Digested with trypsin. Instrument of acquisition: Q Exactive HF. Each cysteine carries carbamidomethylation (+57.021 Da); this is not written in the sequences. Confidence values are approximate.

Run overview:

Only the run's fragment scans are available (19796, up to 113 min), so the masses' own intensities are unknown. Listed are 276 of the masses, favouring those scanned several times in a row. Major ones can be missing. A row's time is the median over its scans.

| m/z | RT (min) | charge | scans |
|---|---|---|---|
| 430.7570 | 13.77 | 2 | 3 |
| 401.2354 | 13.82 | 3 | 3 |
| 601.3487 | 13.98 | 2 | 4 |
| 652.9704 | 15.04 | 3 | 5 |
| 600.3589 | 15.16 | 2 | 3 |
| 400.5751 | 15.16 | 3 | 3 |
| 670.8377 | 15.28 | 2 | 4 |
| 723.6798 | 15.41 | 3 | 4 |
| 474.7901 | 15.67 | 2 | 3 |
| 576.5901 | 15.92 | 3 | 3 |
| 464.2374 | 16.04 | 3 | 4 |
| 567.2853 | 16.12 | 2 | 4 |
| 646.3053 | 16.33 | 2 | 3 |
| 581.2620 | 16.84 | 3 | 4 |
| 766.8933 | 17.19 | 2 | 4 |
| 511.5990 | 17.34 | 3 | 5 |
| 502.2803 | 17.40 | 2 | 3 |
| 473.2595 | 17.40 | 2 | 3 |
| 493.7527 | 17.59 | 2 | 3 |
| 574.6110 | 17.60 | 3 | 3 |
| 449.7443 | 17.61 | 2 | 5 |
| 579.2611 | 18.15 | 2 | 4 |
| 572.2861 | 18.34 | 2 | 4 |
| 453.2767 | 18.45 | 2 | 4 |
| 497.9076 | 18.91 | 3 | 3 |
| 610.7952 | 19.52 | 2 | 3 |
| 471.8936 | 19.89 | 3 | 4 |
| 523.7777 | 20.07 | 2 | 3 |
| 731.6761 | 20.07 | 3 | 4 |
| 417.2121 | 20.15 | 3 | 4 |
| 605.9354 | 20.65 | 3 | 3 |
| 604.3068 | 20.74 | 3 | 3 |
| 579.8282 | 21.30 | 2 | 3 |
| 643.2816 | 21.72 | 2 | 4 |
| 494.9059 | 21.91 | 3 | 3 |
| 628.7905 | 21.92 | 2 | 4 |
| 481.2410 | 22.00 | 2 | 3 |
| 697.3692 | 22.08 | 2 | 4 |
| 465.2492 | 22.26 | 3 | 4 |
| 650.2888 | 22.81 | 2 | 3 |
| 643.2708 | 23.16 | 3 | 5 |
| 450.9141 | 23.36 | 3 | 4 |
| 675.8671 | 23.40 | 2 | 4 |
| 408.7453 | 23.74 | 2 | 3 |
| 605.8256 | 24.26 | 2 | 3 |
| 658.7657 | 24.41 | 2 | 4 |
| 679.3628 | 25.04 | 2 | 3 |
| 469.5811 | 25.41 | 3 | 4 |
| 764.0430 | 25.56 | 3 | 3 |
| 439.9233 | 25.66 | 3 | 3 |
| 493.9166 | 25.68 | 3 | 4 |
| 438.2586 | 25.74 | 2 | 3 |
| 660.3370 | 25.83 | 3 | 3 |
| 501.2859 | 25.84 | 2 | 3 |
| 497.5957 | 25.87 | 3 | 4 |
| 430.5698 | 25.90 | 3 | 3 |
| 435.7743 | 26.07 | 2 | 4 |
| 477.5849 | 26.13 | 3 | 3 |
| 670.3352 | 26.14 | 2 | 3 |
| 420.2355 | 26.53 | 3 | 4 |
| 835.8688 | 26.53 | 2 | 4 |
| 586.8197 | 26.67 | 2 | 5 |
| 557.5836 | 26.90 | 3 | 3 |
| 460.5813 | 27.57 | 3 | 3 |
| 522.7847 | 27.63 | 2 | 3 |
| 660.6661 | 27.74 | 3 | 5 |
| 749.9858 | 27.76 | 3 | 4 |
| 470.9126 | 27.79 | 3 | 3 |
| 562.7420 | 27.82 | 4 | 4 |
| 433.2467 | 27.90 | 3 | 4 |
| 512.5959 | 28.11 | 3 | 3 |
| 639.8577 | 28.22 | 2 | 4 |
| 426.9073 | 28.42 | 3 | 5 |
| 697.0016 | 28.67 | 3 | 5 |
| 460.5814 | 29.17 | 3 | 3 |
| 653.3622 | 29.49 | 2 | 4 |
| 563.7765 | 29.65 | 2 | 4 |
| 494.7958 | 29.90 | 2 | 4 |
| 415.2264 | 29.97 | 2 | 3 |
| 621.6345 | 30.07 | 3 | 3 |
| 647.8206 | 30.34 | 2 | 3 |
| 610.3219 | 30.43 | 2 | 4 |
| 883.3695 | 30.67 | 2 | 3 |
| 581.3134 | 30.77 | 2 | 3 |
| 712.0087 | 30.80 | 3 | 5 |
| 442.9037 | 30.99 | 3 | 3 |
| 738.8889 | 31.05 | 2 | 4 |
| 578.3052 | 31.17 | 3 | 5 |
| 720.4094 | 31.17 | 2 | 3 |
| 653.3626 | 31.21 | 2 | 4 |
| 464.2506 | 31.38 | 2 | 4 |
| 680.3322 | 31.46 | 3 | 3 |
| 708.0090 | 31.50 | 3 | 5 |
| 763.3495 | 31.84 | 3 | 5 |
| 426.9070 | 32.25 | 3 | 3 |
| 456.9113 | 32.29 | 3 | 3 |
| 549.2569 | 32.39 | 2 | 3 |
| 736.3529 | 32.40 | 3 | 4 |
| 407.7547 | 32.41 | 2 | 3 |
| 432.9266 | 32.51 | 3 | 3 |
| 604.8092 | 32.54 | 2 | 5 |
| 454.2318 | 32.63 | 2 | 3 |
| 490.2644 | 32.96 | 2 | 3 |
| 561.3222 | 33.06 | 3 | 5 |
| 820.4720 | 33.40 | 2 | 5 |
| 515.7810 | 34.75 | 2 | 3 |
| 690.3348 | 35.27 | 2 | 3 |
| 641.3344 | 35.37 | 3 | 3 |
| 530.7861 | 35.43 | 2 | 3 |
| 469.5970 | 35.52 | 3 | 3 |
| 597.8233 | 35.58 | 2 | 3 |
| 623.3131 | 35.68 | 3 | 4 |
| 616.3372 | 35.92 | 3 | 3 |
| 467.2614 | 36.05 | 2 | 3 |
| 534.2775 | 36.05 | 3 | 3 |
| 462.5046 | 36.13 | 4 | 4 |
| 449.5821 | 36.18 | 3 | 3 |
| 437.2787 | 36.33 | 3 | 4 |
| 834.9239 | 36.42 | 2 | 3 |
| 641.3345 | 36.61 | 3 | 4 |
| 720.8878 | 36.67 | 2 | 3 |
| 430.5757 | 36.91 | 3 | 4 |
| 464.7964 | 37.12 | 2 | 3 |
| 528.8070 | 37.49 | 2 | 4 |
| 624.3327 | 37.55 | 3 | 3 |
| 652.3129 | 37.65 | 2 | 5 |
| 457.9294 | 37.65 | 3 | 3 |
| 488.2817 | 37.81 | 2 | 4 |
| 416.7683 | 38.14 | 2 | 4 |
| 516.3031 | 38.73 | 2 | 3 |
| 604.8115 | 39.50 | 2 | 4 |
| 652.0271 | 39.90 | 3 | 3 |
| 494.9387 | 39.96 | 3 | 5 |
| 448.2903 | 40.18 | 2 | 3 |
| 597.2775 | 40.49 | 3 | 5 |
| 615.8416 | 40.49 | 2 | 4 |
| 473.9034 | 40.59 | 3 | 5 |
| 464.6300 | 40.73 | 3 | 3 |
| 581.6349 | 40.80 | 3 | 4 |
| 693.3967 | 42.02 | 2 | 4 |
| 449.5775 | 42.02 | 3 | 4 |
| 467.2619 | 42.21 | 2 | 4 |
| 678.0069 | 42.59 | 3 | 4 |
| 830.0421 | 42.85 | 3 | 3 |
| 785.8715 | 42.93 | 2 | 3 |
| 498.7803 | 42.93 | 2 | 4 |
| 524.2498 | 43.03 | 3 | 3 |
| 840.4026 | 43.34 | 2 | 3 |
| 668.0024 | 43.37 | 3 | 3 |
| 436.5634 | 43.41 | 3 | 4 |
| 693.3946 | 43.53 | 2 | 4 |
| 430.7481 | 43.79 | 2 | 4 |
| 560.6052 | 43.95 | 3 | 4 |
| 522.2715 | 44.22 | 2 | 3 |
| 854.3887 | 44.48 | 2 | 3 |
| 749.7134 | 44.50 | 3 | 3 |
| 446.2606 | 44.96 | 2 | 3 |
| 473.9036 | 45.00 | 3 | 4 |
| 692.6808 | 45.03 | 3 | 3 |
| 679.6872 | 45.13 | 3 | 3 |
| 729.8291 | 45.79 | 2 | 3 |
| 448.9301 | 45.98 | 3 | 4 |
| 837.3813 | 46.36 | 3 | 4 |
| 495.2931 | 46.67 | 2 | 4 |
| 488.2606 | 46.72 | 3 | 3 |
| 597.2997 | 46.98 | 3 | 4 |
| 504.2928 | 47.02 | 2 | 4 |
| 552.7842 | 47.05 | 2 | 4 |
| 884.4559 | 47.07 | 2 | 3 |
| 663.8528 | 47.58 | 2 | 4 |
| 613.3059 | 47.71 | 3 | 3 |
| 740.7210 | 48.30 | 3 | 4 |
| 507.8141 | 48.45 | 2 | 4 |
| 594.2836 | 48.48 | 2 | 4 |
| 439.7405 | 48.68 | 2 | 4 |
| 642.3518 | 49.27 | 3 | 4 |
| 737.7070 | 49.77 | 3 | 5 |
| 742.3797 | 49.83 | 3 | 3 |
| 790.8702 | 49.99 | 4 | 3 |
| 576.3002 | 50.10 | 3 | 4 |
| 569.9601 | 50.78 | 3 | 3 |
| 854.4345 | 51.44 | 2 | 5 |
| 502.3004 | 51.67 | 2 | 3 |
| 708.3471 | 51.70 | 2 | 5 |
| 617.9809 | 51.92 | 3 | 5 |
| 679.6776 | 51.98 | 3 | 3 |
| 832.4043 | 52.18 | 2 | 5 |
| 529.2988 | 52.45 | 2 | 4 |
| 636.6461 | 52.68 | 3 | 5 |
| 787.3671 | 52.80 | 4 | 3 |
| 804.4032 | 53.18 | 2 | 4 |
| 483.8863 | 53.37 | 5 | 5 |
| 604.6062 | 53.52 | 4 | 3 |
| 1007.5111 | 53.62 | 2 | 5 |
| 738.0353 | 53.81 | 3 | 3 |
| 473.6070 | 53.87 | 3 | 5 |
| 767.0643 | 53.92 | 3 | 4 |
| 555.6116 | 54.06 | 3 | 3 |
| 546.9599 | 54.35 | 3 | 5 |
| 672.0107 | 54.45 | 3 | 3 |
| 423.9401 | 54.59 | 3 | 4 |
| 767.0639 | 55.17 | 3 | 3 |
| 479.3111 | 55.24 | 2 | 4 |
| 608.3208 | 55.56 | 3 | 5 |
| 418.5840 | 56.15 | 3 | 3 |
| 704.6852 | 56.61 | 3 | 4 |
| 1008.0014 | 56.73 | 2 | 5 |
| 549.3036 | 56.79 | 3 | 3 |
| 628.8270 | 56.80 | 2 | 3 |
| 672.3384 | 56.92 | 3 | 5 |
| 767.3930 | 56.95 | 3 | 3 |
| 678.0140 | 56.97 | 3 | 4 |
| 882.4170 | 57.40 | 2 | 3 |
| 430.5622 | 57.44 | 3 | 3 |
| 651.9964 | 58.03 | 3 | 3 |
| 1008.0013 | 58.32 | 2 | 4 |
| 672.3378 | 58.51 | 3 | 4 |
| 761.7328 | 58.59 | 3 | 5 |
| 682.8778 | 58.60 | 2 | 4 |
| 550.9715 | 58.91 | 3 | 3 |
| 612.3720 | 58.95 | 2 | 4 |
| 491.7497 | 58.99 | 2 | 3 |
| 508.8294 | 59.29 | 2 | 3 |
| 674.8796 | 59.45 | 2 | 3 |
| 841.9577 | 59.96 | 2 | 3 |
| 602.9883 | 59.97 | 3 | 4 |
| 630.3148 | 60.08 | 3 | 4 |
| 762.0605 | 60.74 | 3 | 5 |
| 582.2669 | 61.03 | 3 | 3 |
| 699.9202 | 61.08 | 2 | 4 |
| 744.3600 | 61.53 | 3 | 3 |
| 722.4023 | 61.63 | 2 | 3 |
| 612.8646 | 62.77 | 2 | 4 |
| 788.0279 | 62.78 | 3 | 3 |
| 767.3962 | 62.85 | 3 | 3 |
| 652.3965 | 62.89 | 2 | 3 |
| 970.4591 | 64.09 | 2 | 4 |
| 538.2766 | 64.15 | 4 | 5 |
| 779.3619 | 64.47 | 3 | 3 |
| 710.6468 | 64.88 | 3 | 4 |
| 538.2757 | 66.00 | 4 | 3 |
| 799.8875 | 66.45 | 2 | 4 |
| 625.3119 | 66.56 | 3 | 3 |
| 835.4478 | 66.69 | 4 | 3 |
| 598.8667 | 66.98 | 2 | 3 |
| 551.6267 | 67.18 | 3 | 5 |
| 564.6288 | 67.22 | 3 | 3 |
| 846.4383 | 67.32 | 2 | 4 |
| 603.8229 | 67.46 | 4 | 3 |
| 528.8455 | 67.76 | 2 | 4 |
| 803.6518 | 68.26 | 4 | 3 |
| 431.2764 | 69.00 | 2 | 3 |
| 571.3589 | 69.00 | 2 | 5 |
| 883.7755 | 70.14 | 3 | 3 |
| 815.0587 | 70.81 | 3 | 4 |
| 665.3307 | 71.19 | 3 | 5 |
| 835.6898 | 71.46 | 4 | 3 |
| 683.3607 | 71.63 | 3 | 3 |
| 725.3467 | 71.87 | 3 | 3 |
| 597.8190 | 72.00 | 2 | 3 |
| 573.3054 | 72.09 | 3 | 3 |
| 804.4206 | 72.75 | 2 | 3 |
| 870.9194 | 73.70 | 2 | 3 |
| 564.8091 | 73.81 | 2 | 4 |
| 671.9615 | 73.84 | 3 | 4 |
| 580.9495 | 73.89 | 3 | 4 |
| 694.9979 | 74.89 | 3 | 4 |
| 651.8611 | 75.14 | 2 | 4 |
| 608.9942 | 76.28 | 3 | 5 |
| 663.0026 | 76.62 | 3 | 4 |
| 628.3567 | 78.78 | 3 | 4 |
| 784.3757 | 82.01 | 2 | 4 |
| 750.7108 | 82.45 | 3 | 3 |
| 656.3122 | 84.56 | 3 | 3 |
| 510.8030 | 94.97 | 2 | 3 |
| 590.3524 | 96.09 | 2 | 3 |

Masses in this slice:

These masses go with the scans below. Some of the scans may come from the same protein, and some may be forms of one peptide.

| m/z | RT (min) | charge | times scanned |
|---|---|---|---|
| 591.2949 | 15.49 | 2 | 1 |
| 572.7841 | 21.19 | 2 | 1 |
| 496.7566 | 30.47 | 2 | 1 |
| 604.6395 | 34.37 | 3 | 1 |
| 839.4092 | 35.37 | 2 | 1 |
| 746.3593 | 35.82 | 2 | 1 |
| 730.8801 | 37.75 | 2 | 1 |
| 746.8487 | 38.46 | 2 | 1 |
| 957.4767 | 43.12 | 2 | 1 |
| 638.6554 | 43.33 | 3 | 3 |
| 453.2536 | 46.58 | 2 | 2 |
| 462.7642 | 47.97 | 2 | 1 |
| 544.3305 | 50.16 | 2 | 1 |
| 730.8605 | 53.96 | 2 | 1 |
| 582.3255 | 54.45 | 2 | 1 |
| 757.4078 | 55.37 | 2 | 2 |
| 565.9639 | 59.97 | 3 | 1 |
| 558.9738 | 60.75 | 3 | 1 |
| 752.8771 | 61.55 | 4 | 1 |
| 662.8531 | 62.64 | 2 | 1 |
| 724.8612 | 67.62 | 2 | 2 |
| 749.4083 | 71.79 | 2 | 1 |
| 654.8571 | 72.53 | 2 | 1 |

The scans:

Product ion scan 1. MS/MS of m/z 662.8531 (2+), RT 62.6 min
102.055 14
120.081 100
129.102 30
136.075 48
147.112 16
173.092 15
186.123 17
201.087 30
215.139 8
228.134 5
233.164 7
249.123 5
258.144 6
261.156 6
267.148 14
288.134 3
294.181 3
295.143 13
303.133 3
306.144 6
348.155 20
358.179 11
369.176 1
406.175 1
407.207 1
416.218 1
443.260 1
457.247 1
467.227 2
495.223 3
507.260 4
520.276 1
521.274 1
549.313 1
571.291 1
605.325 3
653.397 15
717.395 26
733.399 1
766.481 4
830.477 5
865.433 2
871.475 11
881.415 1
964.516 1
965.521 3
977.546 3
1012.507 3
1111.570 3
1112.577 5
ID: AEFFIPLM(ox)VNK (confidence 99%)
Peak labels:
120.081	imm(F)
201.087	b2
129.102	y1-18
717.395	y6
348.155	b3
147.112	y1
173.092	a2
653.397	y6-64
267.148	int. FF-28
102.055	imm(E)
295.143	int. FF
358.179	int. PLM(ox)
261.156	y2
830.477	y7
507.260	y4
766.481	y7-64
977.546	y8
495.223	b4
467.227	a4
457.247	int. PLM(ox)V
443.260	y4-64
571.291	int. PLM(ox)VN

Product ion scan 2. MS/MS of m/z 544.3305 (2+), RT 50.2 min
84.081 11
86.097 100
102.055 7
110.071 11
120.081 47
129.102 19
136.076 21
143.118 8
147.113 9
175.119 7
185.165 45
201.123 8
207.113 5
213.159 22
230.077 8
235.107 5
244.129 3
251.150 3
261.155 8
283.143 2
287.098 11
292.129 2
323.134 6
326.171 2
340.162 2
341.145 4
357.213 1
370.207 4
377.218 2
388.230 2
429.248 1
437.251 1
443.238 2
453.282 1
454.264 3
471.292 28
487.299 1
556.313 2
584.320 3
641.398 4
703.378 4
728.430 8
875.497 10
ID: VLFSGIPLNK (confidence 99%)
Peak labels:
86.097	imm(L/I)
120.081	imm(F)
185.165	a2
471.292	y4
213.159	b2
129.102	y1-18
84.081	imm(K-17)
875.497	y8
147.113	y1
728.430	y7
261.155	y2
207.113	int. FS-28
235.107	int. FS
641.398	y6
454.264	y4-17
244.129	y2-17
292.129	int. FSG
357.213	y3-17
453.282	y4-18
429.248	b4-18

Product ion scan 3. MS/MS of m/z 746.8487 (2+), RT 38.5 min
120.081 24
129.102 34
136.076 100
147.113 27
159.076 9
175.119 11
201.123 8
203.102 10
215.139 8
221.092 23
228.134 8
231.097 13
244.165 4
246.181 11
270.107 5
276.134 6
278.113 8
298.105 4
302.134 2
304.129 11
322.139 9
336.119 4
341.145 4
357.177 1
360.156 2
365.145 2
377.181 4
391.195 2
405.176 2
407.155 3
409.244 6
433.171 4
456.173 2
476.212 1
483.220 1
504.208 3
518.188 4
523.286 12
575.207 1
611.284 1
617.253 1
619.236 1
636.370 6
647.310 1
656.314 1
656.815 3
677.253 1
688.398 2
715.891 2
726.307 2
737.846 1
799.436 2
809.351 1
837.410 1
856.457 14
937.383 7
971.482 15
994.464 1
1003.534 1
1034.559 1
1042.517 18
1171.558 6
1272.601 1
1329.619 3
ID: YGTQ(deam)ADGYINYVK (confidence 99%)
Peak labels:
136.076	imm(Y)
129.102	y1-18
147.113	y1
221.092	b2
1042.517	y9
971.482	y8
856.457	y7
231.097	int. TQ(deam)
523.286	y4
304.129	b3-18
246.181	y2
203.102	int. TQ(deam)-28
159.076	int. GT
322.139	b3
228.134	int. IN
278.113	int. NY
409.244	y3
636.370	y5
1171.558	y10
377.181	int. NYV
336.119	int. DGY
433.171	b4-18
1329.619	y12
504.208	b5-18
407.155	int. ADGY
391.195	int. YIN
799.436	y6
302.134	int. TQ(deam)A
656.314	y12-18^2+
619.236	b6-18
737.846	precursor-18^2+
1272.601	y11

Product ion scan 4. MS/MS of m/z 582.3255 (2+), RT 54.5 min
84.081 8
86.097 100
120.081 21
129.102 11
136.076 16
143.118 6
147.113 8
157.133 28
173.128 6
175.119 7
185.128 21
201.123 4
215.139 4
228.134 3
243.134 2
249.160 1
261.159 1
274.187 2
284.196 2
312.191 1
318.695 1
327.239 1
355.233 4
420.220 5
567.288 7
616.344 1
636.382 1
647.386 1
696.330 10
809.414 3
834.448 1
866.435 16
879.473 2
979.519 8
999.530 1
ID: AILGIEFGSTR (confidence 99%)
Peak labels:
86.097	imm(L/I)
157.133	a2
120.081	imm(F)
185.128	b2
866.435	y8
696.330	y6
979.519	y9
175.119	y1
567.288	y5
420.220	y4
355.233	b4
215.139	int. IE-28
809.414	y7
243.134	int. IE
284.196	int. ILG
327.239	a4

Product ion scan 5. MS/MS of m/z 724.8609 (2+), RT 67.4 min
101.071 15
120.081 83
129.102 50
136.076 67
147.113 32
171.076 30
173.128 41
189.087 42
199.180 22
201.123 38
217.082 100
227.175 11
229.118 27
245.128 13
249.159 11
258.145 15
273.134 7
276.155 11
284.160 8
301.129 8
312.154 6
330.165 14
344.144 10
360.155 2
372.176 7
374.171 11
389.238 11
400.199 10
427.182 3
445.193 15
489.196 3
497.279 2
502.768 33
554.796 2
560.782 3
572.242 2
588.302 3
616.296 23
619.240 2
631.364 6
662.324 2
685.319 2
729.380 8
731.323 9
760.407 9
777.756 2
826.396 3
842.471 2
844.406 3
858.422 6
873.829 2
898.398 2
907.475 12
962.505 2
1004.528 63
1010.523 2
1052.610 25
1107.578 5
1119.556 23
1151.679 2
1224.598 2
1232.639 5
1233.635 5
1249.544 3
ID: TDIDPFEEIIEK (confidence 99%)
Peak labels:
217.082	b2
120.081	imm(F)
1004.528	y8
129.102	y1-18
189.087	a2
201.123	int. DI-28
502.768	y8^2+
147.113	y1
229.118	int. DI
616.296	int. PFEEI
1119.556	y9
199.180	int. II-28
258.145	y2-18
445.193	b4
330.165	b3
245.128	int. PF
907.475	y7
389.238	y3
276.155	y2
374.171	int. PFE
227.175	int. II
344.144	int. DID
760.407	y6
729.380	int. PFEEII
372.176	int. EEI
631.364	y5
312.154	b3-18
1233.635	y10 M+1
1232.639	y10
427.182	b4-18
489.196	int. DPFE
360.155	int. DPF

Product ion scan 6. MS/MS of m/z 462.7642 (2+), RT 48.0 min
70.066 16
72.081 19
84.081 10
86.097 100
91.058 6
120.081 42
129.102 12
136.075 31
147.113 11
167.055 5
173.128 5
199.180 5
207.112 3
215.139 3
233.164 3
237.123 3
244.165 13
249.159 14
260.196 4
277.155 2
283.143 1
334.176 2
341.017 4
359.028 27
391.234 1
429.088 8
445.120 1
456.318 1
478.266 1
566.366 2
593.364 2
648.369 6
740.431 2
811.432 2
ID: LYGISFPK (confidence 99%)
Peak labels:
86.097	imm(L/I)
120.081	imm(F)
136.075	imm(Y)
70.066	imm(P)
249.159	a2
244.165	y2
129.102	y1-18
147.113	y1
84.081	imm(K-17)
648.369	y6
811.432	y7
277.155	b2
334.176	b3
391.234	y3
478.266	y4

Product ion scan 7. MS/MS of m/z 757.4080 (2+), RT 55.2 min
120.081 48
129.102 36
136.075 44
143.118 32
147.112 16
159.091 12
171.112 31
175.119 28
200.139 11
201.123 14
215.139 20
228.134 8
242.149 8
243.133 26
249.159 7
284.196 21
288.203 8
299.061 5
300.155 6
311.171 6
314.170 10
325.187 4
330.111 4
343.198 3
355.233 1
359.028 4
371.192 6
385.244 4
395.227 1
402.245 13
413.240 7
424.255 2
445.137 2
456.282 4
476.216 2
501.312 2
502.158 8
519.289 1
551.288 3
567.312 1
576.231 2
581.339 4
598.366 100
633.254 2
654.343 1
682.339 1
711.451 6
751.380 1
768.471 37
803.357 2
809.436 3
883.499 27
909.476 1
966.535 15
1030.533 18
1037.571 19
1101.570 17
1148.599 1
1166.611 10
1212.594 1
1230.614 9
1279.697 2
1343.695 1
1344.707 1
ID: GILEAM(ox)DGLPVNIR (confidence 99%)
Peak labels:
598.366	y5
768.471	y7
143.118	a2
171.112	b2
175.119	y1
883.499	y8
243.133	int. LE
284.196	b3
215.139	int. LE-28
1037.571	y10-64
1030.533	y9
1101.570	y10
966.535	y9-64
402.245	y3
200.139	int. NI-28
314.170	int. LEA
1166.611	y11-64
1230.614	y11
228.134	int. NI
288.203	y2
413.240	b4
711.451	y6
311.171	int. PVN
581.339	y5-17
385.244	a4
551.288	y10^2+
501.312	y4
1279.697	y12-64
803.357	b8
424.255	int. LPVN
519.289	y10-64^2+
1212.594	y11-18
395.227	b4-18
567.312	b6-64
1344.707	y12 M+1
1343.695	y12
682.339	b7-64

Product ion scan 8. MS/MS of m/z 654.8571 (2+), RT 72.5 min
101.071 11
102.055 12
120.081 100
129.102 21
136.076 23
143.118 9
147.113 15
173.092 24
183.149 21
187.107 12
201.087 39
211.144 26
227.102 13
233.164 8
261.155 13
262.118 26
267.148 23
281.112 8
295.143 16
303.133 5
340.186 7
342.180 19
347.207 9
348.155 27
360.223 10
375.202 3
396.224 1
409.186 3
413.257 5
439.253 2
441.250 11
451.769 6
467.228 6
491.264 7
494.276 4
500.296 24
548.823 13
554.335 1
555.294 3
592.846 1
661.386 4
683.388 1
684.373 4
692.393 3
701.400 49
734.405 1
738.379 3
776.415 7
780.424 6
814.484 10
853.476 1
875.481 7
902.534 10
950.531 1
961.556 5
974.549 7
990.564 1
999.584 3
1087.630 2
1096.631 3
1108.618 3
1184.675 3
Relative to scan 1, this peptide measures about 15.99 Da lighter. The peaks in common include scan 1's b2, b3, y1 and y2. Moved by the same mass: scan 1's y4 to 491.264, y6 to 701.400, y7 to 814.484, y8 to 961.556.
ID: AEFFIPLMVNK (confidence 99%)
Peak labels:
120.081	imm(F)
701.400	y6
201.087	b2
348.155	b3
211.144	int. IP
173.092	a2
267.148	int. FF-28
129.102	y1-18
183.149	int. IP-28
295.143	int. FF
147.113	y1
261.155	y2
102.055	imm(E)
441.250	int. PLMV
360.223	y3
814.484	y7
491.264	y4
961.556	y8
684.373	y6-17
555.294	int. PLMVN
1108.618	y9

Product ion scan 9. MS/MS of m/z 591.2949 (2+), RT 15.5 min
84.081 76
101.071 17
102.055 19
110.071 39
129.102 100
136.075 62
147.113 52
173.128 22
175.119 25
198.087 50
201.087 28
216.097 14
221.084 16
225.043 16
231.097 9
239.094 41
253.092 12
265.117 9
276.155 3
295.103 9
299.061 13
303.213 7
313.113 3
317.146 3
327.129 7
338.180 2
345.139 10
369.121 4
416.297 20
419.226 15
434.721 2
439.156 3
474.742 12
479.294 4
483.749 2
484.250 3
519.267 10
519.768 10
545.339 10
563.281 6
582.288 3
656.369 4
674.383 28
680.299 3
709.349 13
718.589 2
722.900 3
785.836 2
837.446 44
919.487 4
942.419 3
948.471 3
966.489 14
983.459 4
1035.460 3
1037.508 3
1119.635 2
ID: GSAEYEELRK (confidence 99%)
Peak labels:
129.102	y1-18
84.081	imm(K-17)
136.075	imm(Y)
147.113	y1
198.087	b3-18
837.446	y6
674.383	y5
201.087	int. AE
416.297	y3
102.055	imm(E)
419.226	y6^2+
216.097	b3
966.489	y7
474.742	y7-18^2+
519.768	y8^2+ M+1
345.139	b4
519.267	y8^2+
545.339	y4
327.129	b4-18
303.213	y2
656.369	y5-18
582.288	precursor-18^2+
948.471	y7-18
317.146	a4
483.749	y7^2+

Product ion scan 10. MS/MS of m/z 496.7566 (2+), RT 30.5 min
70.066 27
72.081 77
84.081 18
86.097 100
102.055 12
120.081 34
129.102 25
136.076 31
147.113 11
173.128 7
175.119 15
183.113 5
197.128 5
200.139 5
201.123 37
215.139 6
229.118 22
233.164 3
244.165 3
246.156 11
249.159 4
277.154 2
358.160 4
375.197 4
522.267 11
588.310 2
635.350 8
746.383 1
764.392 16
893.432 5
ID: VEQ(deam)IFEAR (confidence 99%)
Peak labels:
86.097	imm(L/I)
72.081	imm(V)
201.123	a2
120.081	imm(F)
229.118	b2
764.392	y6
175.119	y1
102.055	imm(E)
246.156	y2
522.267	y4
635.350	y5
893.432	y7
358.160	b3
375.197	y3
746.383	y6-18

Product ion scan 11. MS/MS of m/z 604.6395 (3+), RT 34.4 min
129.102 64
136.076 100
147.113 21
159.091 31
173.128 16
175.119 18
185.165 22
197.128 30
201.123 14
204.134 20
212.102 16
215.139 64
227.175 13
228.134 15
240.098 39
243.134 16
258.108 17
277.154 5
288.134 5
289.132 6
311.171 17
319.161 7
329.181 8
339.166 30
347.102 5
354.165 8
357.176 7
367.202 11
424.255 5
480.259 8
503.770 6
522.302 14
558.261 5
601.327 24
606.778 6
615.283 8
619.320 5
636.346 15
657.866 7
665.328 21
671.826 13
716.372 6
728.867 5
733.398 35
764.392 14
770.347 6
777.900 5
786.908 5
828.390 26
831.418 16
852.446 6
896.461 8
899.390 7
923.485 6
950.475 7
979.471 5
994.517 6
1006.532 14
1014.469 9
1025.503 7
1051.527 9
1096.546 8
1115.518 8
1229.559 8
ID: EQVIINTWYGGEM(ox)KK (confidence 99%)
Peak labels:
136.076	imm(Y)
129.102	y1-18
240.098	b2-18
159.091	imm(W)
339.166	b3-18
828.390	y7
601.327	y6-64
147.113	y1
665.328	y6
258.108	b2
764.392	y7-64
671.826	y11^2+
1014.469	y8
329.181	a3
1229.559	y10
1115.518	y9
615.283	y10^2+
357.176	b3
950.475	y8-64
558.261	y9^2+
777.900	y13^2+

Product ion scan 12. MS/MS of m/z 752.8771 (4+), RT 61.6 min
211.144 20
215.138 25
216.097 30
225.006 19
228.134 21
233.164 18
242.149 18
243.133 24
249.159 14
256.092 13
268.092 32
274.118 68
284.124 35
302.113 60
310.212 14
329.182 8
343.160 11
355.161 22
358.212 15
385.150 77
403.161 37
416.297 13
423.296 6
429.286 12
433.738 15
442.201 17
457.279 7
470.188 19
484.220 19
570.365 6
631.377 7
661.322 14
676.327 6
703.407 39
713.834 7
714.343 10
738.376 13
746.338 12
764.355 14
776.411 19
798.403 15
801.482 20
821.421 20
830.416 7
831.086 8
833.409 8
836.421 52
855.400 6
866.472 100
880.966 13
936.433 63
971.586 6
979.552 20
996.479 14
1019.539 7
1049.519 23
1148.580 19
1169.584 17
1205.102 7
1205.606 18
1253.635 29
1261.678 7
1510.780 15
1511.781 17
ID: DWTVPADADYLHITTNNTIYGTEIRK at M+1 (confidence 90%)
Peak labels:
866.472	y7
385.150	b3-18
274.118	a2
302.113	b2
703.407	y6
403.161	b3
284.124	int. PAD
1253.635	y22^2+
355.161	int. PADA
979.552	y8
484.220	b4-18
470.188	int. PADAD
1205.606	y21^2+ M+1
1169.584	y20^2+
1511.781	y13 M+1
1510.780	y13
433.738	y7^2+
416.297	y3
880.966	y15^2+
329.182	int. NTI
1205.102	y21^2+

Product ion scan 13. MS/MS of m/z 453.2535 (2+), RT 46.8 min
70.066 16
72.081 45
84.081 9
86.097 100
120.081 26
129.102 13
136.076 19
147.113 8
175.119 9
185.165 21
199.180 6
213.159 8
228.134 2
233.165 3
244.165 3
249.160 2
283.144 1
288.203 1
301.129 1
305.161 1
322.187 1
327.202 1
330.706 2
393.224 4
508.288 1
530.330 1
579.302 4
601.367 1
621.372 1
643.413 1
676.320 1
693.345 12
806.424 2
ID: VLNWAFR (confidence 99%)
Peak labels:
86.097	imm(L/I)
72.081	imm(V)
120.081	imm(F)
185.165	a2
693.345	y5
175.119	y1
213.159	b2
579.302	y4
393.224	y3
806.424	y6
228.134	int. LN
322.187	y2
676.320	y5-17
301.129	int. NW
305.161	y2-17
327.202	b3

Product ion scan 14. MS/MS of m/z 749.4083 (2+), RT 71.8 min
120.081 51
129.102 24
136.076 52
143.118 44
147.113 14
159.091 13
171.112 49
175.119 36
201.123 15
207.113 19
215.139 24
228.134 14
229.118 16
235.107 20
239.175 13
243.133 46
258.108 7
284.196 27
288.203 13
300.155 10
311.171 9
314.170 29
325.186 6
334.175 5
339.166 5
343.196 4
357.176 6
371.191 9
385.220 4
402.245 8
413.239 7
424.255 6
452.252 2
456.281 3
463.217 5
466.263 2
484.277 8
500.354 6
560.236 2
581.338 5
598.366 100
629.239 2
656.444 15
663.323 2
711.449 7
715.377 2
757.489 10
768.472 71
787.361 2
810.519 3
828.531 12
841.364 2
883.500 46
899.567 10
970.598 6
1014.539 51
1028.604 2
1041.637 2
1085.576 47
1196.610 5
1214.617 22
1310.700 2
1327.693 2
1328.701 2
Relative to scan 7, this peptide measures about 16.00 Da lighter. Recurring here: scan 7's b4, y1, y2, y3, y5, y6, y7 and y8. Moved by the same mass: scan 7's b8 to 787.361, y9 to 1014.539, y10 to 1085.576, y11 to 1214.617, y12 to 1327.693.
ID: GILEAMDGLPVNIR (confidence 99%)
Peak labels:
598.366	y5
768.472	y7
1014.539	y9
171.112	b2
1085.576	y10
883.500	y8
243.133	int. LE
143.118	a2
175.119	y1
314.170	int. LEA
284.196	b3
215.139	int. LE-28
1214.617	y11
228.134	int. NI
288.203	y2
311.171	int. PVN
484.277	b5
402.245	y3
413.239	b4
711.449	y6
424.255	int. LPVN
1196.610	y11-18
581.338	y5-17
385.220	y3-17
456.281	a5
1328.701	y12 M+1
466.263	b5-18
1327.693	y12
787.361	b8

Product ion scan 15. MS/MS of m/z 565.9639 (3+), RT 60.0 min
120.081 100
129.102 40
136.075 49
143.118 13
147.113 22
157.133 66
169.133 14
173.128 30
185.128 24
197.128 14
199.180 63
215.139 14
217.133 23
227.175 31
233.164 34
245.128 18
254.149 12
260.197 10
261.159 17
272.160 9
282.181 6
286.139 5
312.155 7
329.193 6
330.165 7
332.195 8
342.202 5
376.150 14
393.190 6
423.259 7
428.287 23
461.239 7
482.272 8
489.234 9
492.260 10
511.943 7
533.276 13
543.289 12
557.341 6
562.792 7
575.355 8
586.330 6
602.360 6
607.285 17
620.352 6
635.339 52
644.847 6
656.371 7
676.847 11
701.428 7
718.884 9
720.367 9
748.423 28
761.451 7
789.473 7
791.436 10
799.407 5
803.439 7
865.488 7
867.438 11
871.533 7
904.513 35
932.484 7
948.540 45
ID: VPFLDKEFLDVAM(ox)R (confidence 99%)
Peak labels:
120.081	imm(F)
607.285	y5
169.133	a2
197.128	b2
543.289	y5-64
867.438	y7
676.847	y11^2+
492.260	y4
720.367	y6
932.484	y8-64
656.371	y6-64
803.439	y7-64
562.792	y9^2+
329.193	y3-64
644.847	y11-64^2+
393.190	y3

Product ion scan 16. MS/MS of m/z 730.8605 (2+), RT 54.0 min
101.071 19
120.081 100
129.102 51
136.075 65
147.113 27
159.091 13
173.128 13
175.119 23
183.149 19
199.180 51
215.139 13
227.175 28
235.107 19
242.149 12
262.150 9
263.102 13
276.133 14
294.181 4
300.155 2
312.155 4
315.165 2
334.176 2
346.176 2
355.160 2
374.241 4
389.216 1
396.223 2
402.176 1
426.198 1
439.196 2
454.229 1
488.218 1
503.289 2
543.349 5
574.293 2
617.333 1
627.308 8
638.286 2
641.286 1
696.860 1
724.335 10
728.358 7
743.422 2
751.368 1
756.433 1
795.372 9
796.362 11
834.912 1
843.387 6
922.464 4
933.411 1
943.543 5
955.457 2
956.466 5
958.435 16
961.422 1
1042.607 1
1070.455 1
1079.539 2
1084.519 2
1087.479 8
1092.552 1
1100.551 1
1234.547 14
ID: LIFQ(deam)YASFNNSR (confidence 99%)
Peak labels:
120.081	imm(F)
136.075	imm(Y)
199.180	a2
227.175	b2
175.119	y1
235.107	int. YA
958.435	y8
1234.547	y10
724.335	y6
795.372	y7
262.150	y2
1087.479	y9
374.241	b3
503.289	b4
1070.455	y9-17

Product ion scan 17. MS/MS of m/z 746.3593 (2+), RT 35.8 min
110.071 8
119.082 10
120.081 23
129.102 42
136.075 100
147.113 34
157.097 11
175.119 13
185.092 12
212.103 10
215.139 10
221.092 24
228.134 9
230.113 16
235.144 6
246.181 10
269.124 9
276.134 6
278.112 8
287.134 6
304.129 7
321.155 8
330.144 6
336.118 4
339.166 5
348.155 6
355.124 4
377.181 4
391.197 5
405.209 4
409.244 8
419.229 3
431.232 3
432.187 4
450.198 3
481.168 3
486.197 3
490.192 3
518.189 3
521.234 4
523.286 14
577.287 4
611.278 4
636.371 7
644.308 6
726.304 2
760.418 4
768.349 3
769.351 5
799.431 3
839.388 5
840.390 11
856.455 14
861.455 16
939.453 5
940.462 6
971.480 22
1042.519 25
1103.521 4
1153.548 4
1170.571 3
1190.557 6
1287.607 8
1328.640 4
Compared with scan 3, the neutral mass is about 0.98 Da lighter. The peaks in common include that scan's y2, y3, y4, y5, y6, y7, y8 and y9. Shifted by that mass: scan 3's y10 to 1170.571, y12 to 1328.640.
ID: YGTQADGYINYVK (confidence 99%)
Peak labels:
136.075	imm(Y)
129.102	y1-18
147.113	y1
1042.519	y9
221.092	b2
971.480	y8
230.113	int. TQ
856.455	y7
523.286	y4
212.103	int. TQ-18
246.181	y2
269.124	int. GTQ-18
228.134	int. IN
409.244	y3
278.112	int. NY
304.129	b3-18
636.371	y5
287.134	int. GTQ
391.197	int. YIN
1153.548	y10-17
432.187	b4-18
1328.640	y12
336.118	int. DGY
377.181	int. NYV
521.234	b5
1170.571	y10
799.431	y6
450.198	b4

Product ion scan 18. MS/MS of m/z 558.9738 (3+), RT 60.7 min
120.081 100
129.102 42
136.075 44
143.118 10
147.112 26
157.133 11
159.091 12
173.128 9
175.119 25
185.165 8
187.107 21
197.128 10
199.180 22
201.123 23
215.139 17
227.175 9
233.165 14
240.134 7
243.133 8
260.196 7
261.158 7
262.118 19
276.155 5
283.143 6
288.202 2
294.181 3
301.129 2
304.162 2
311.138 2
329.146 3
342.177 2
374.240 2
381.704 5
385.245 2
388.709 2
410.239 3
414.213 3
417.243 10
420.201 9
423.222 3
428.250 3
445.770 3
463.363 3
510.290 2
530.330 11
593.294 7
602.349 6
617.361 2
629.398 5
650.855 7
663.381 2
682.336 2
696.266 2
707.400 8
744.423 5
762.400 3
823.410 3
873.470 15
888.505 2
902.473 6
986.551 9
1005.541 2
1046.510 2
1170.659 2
ID: FNIGEKLEDVIIER (confidence 99%)
Peak labels:
120.081	imm(F)
175.119	y1
262.118	b2
873.470	y7
530.330	y4
417.243	y3
986.551	y8
707.400	y12^2+
650.855	y11^2+
629.398	y5
744.423	y6
414.213	b4-18
428.250	int. IGEK
304.162	y2
1046.510	b9

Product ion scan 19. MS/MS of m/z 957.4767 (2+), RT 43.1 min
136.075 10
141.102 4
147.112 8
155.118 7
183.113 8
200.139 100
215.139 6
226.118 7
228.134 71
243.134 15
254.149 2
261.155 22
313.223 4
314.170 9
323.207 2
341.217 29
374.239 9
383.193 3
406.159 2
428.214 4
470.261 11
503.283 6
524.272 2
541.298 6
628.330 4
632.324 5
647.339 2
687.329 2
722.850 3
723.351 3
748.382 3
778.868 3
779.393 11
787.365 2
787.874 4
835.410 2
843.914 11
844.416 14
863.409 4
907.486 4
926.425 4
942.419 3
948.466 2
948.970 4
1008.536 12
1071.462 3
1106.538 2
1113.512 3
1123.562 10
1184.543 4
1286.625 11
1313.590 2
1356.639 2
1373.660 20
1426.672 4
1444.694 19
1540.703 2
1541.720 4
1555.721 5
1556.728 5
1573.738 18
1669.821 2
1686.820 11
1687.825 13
ID: NILEASYDTKFEEINK (confidence 99%)
Peak labels:
200.139	a2
228.134	b2
341.217	b3
261.155	y2
1373.660	y11
1444.694	y12
1573.738	y13
243.134	int. LE
844.416	y14^2+ M+1
1687.825	y14 M+1
1008.536	y8
1686.820	y14
470.261	b4
1286.625	y10
843.914	y14^2+
779.393	y6
1123.562	y9
136.075	imm(Y)
314.170	int. LEA
374.239	y3
147.112	y1
503.283	y4
541.298	b5
215.139	int. LE-28
1556.728	y13-18 M+1
632.324	y5
1555.721	y13-18
313.223	a3
1426.672	y12-18
948.970	precursor-17^2+
907.486	y7
628.330	b6
723.351	y12^2+ M+1
722.850	y12^2+
323.207	b3-18
406.159	int. FEE
1540.703	b13
524.272	b5-17
1106.538	y9-17
948.466	precursor-18^2+
1356.639	y11-17
787.365	y13^2+
687.329	y11^2+

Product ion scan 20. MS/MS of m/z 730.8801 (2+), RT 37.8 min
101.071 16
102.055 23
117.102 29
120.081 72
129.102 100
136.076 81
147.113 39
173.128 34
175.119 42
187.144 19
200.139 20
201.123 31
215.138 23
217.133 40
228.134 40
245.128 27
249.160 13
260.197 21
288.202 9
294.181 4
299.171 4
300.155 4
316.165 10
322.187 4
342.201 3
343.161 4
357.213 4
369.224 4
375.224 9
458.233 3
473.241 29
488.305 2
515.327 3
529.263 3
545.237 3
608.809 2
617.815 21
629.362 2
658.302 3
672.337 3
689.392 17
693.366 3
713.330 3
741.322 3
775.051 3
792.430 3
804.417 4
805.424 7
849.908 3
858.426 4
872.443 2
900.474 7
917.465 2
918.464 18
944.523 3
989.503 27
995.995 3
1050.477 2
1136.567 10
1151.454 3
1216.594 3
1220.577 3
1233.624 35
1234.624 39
ID: VQPFANDSSNLIR (confidence 99%)
Peak labels:
120.081	imm(F)
175.119	y1
228.134	b2
1234.624	y11 M+1
1233.624	y11
989.503	y9
200.139	a2
918.464	y8
689.392	y6
101.071	imm(Q)
316.165	int. PFA
1136.567	y10
288.202	y2
804.417	y7
515.327	y4
672.337	y12-18^2+
545.237	int. PFAND
1216.594	y11-17

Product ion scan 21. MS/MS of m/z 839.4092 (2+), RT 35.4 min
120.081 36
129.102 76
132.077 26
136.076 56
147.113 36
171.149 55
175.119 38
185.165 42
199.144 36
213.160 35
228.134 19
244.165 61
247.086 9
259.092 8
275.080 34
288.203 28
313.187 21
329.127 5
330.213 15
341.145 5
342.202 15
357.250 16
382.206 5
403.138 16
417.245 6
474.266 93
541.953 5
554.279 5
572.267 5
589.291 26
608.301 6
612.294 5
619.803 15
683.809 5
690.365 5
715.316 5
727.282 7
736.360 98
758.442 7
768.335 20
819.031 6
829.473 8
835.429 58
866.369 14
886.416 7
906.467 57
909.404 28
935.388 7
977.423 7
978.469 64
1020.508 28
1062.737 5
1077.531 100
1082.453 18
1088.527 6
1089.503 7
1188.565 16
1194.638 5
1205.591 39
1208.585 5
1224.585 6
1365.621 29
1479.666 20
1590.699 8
ID: VVNCQGNAVFDGELR (confidence 99%)
Peak labels:
1077.531	y10
736.360	y6
474.266	y4
835.429	y7
906.467	y8
171.149	a2
1205.591	y11
175.119	y1
199.144	b2
120.081	imm(F)
275.080	int. NC
1365.621	y12
288.203	y2
1020.508	y9
589.291	y5
313.187	b3
1479.666	y13
1188.565	y11-17
403.138	int. NCQ
247.086	int. NC-28
1089.503	b10
417.245	y3
572.267	y5-17

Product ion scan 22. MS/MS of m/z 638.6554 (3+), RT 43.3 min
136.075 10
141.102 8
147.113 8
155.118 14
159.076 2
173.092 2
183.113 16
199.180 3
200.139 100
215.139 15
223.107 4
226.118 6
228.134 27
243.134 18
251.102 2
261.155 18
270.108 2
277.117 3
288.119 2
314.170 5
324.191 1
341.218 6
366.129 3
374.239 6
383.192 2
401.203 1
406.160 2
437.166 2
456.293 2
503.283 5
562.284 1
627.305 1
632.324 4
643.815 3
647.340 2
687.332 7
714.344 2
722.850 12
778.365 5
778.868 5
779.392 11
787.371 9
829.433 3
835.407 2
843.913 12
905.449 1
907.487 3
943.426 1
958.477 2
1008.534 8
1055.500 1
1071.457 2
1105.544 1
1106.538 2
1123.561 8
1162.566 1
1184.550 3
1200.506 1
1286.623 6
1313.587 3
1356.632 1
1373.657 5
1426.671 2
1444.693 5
Same neutral mass as scan 19, in a different charge state and at about the same time. The peaks in common include that scan's y9, y10, y11, y11^2+, y12, y12^2+, y13^2+ and y14^2+.
ID: NILEASYDTKFEEINK (confidence 99%)
Peak labels:
200.139	a2
228.134	b2
243.134	int. LE
261.155	y2
215.139	int. LE-28
843.913	y14^2+
722.850	y12^2+
779.392	y6
136.075	imm(Y)
787.371	y13^2+
147.113	y1
1123.561	y9
1008.534	y8
687.332	y11^2+
341.218	b3
374.239	y3
1286.623	y10
1373.657	y11
1444.693	y12
778.868	y13-18^2+ M+1
503.283	y4
314.170	int. LEA
778.365	y13-18^2+
632.324	y5
223.107	int. SY-28
643.815	y10^2+
907.487	y7
277.117	int. FE
366.129	int. SYD
159.076	int. AS
406.160	int. FEE
270.108	int. EAS-18
835.407	y14-17^2+
1426.671	y12-18
251.102	int. SY
288.119	int. EAS
437.166	int. ASYD
1106.538	y9-17
714.344	y12-17^2+
562.284	y9^2+
401.203	int. LEAS
324.191	b3-17
1105.544	y9-18
1356.632	y11-17

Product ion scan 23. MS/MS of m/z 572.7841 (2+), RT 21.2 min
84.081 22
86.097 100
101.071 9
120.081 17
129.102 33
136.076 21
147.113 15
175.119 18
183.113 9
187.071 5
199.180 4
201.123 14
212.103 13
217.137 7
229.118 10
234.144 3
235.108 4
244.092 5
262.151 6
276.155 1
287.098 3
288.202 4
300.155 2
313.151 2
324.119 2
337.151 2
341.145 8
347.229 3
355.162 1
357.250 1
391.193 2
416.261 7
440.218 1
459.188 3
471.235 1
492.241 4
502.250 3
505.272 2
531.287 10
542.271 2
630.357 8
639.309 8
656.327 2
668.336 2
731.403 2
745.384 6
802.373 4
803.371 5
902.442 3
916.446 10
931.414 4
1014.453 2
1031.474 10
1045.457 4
ID: IDGNDVDQIR (confidence 99%)
Peak labels:
86.097	imm(L/I)
175.119	y1
201.123	a2
229.118	b2
1031.474	y9
916.446	y8
531.287	y4
101.071	imm(Q)
630.357	y5
416.261	y3
745.384	y6
244.092	int. DQ
288.202	y2
287.098	int. DGN
1014.453	y9-17

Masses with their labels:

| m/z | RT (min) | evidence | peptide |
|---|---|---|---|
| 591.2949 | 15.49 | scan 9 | GSAEYEELRK |
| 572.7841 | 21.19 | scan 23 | IDGNDVDQIR |
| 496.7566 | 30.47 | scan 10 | VEQ(deam)IFEAR |
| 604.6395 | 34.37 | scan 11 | EQVIINTWYGGEM(ox)KK |
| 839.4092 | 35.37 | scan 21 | VVNCQGNAVFDGELR |
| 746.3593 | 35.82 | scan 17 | YGTQADGYINYVK |
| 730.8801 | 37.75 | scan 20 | VQPFANDSSNLIR |
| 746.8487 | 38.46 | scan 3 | YGTQ(deam)ADGYINYVK |
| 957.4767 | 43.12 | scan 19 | NILEASYDTKFEEINK |
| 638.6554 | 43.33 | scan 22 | NILEASYDTKFEEINK |
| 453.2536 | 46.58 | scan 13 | VLNWAFR |
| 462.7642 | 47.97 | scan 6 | LYGISFPK |
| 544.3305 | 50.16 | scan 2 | VLFSGIPLNK |
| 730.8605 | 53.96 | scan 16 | LIFQ(deam)YASFNNSR |
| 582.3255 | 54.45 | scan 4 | AILGIEFGSTR |
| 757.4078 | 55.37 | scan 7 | GILEAM(ox)DGLPVNIR |
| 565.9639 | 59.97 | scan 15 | VPFLDKEFLDVAM(ox)R |
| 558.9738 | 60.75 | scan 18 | FNIGEKLEDVIIER |
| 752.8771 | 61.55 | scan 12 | DWTVPADADYLHITTNNTIYGTEIRK at M+1 |
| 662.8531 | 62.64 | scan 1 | AEFFIPLM(ox)VNK |
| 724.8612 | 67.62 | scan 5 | TDIDPFEEIIEK |
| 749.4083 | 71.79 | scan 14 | GILEAMDGLPVNIR |
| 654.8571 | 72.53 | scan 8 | AEFFIPLMVNK |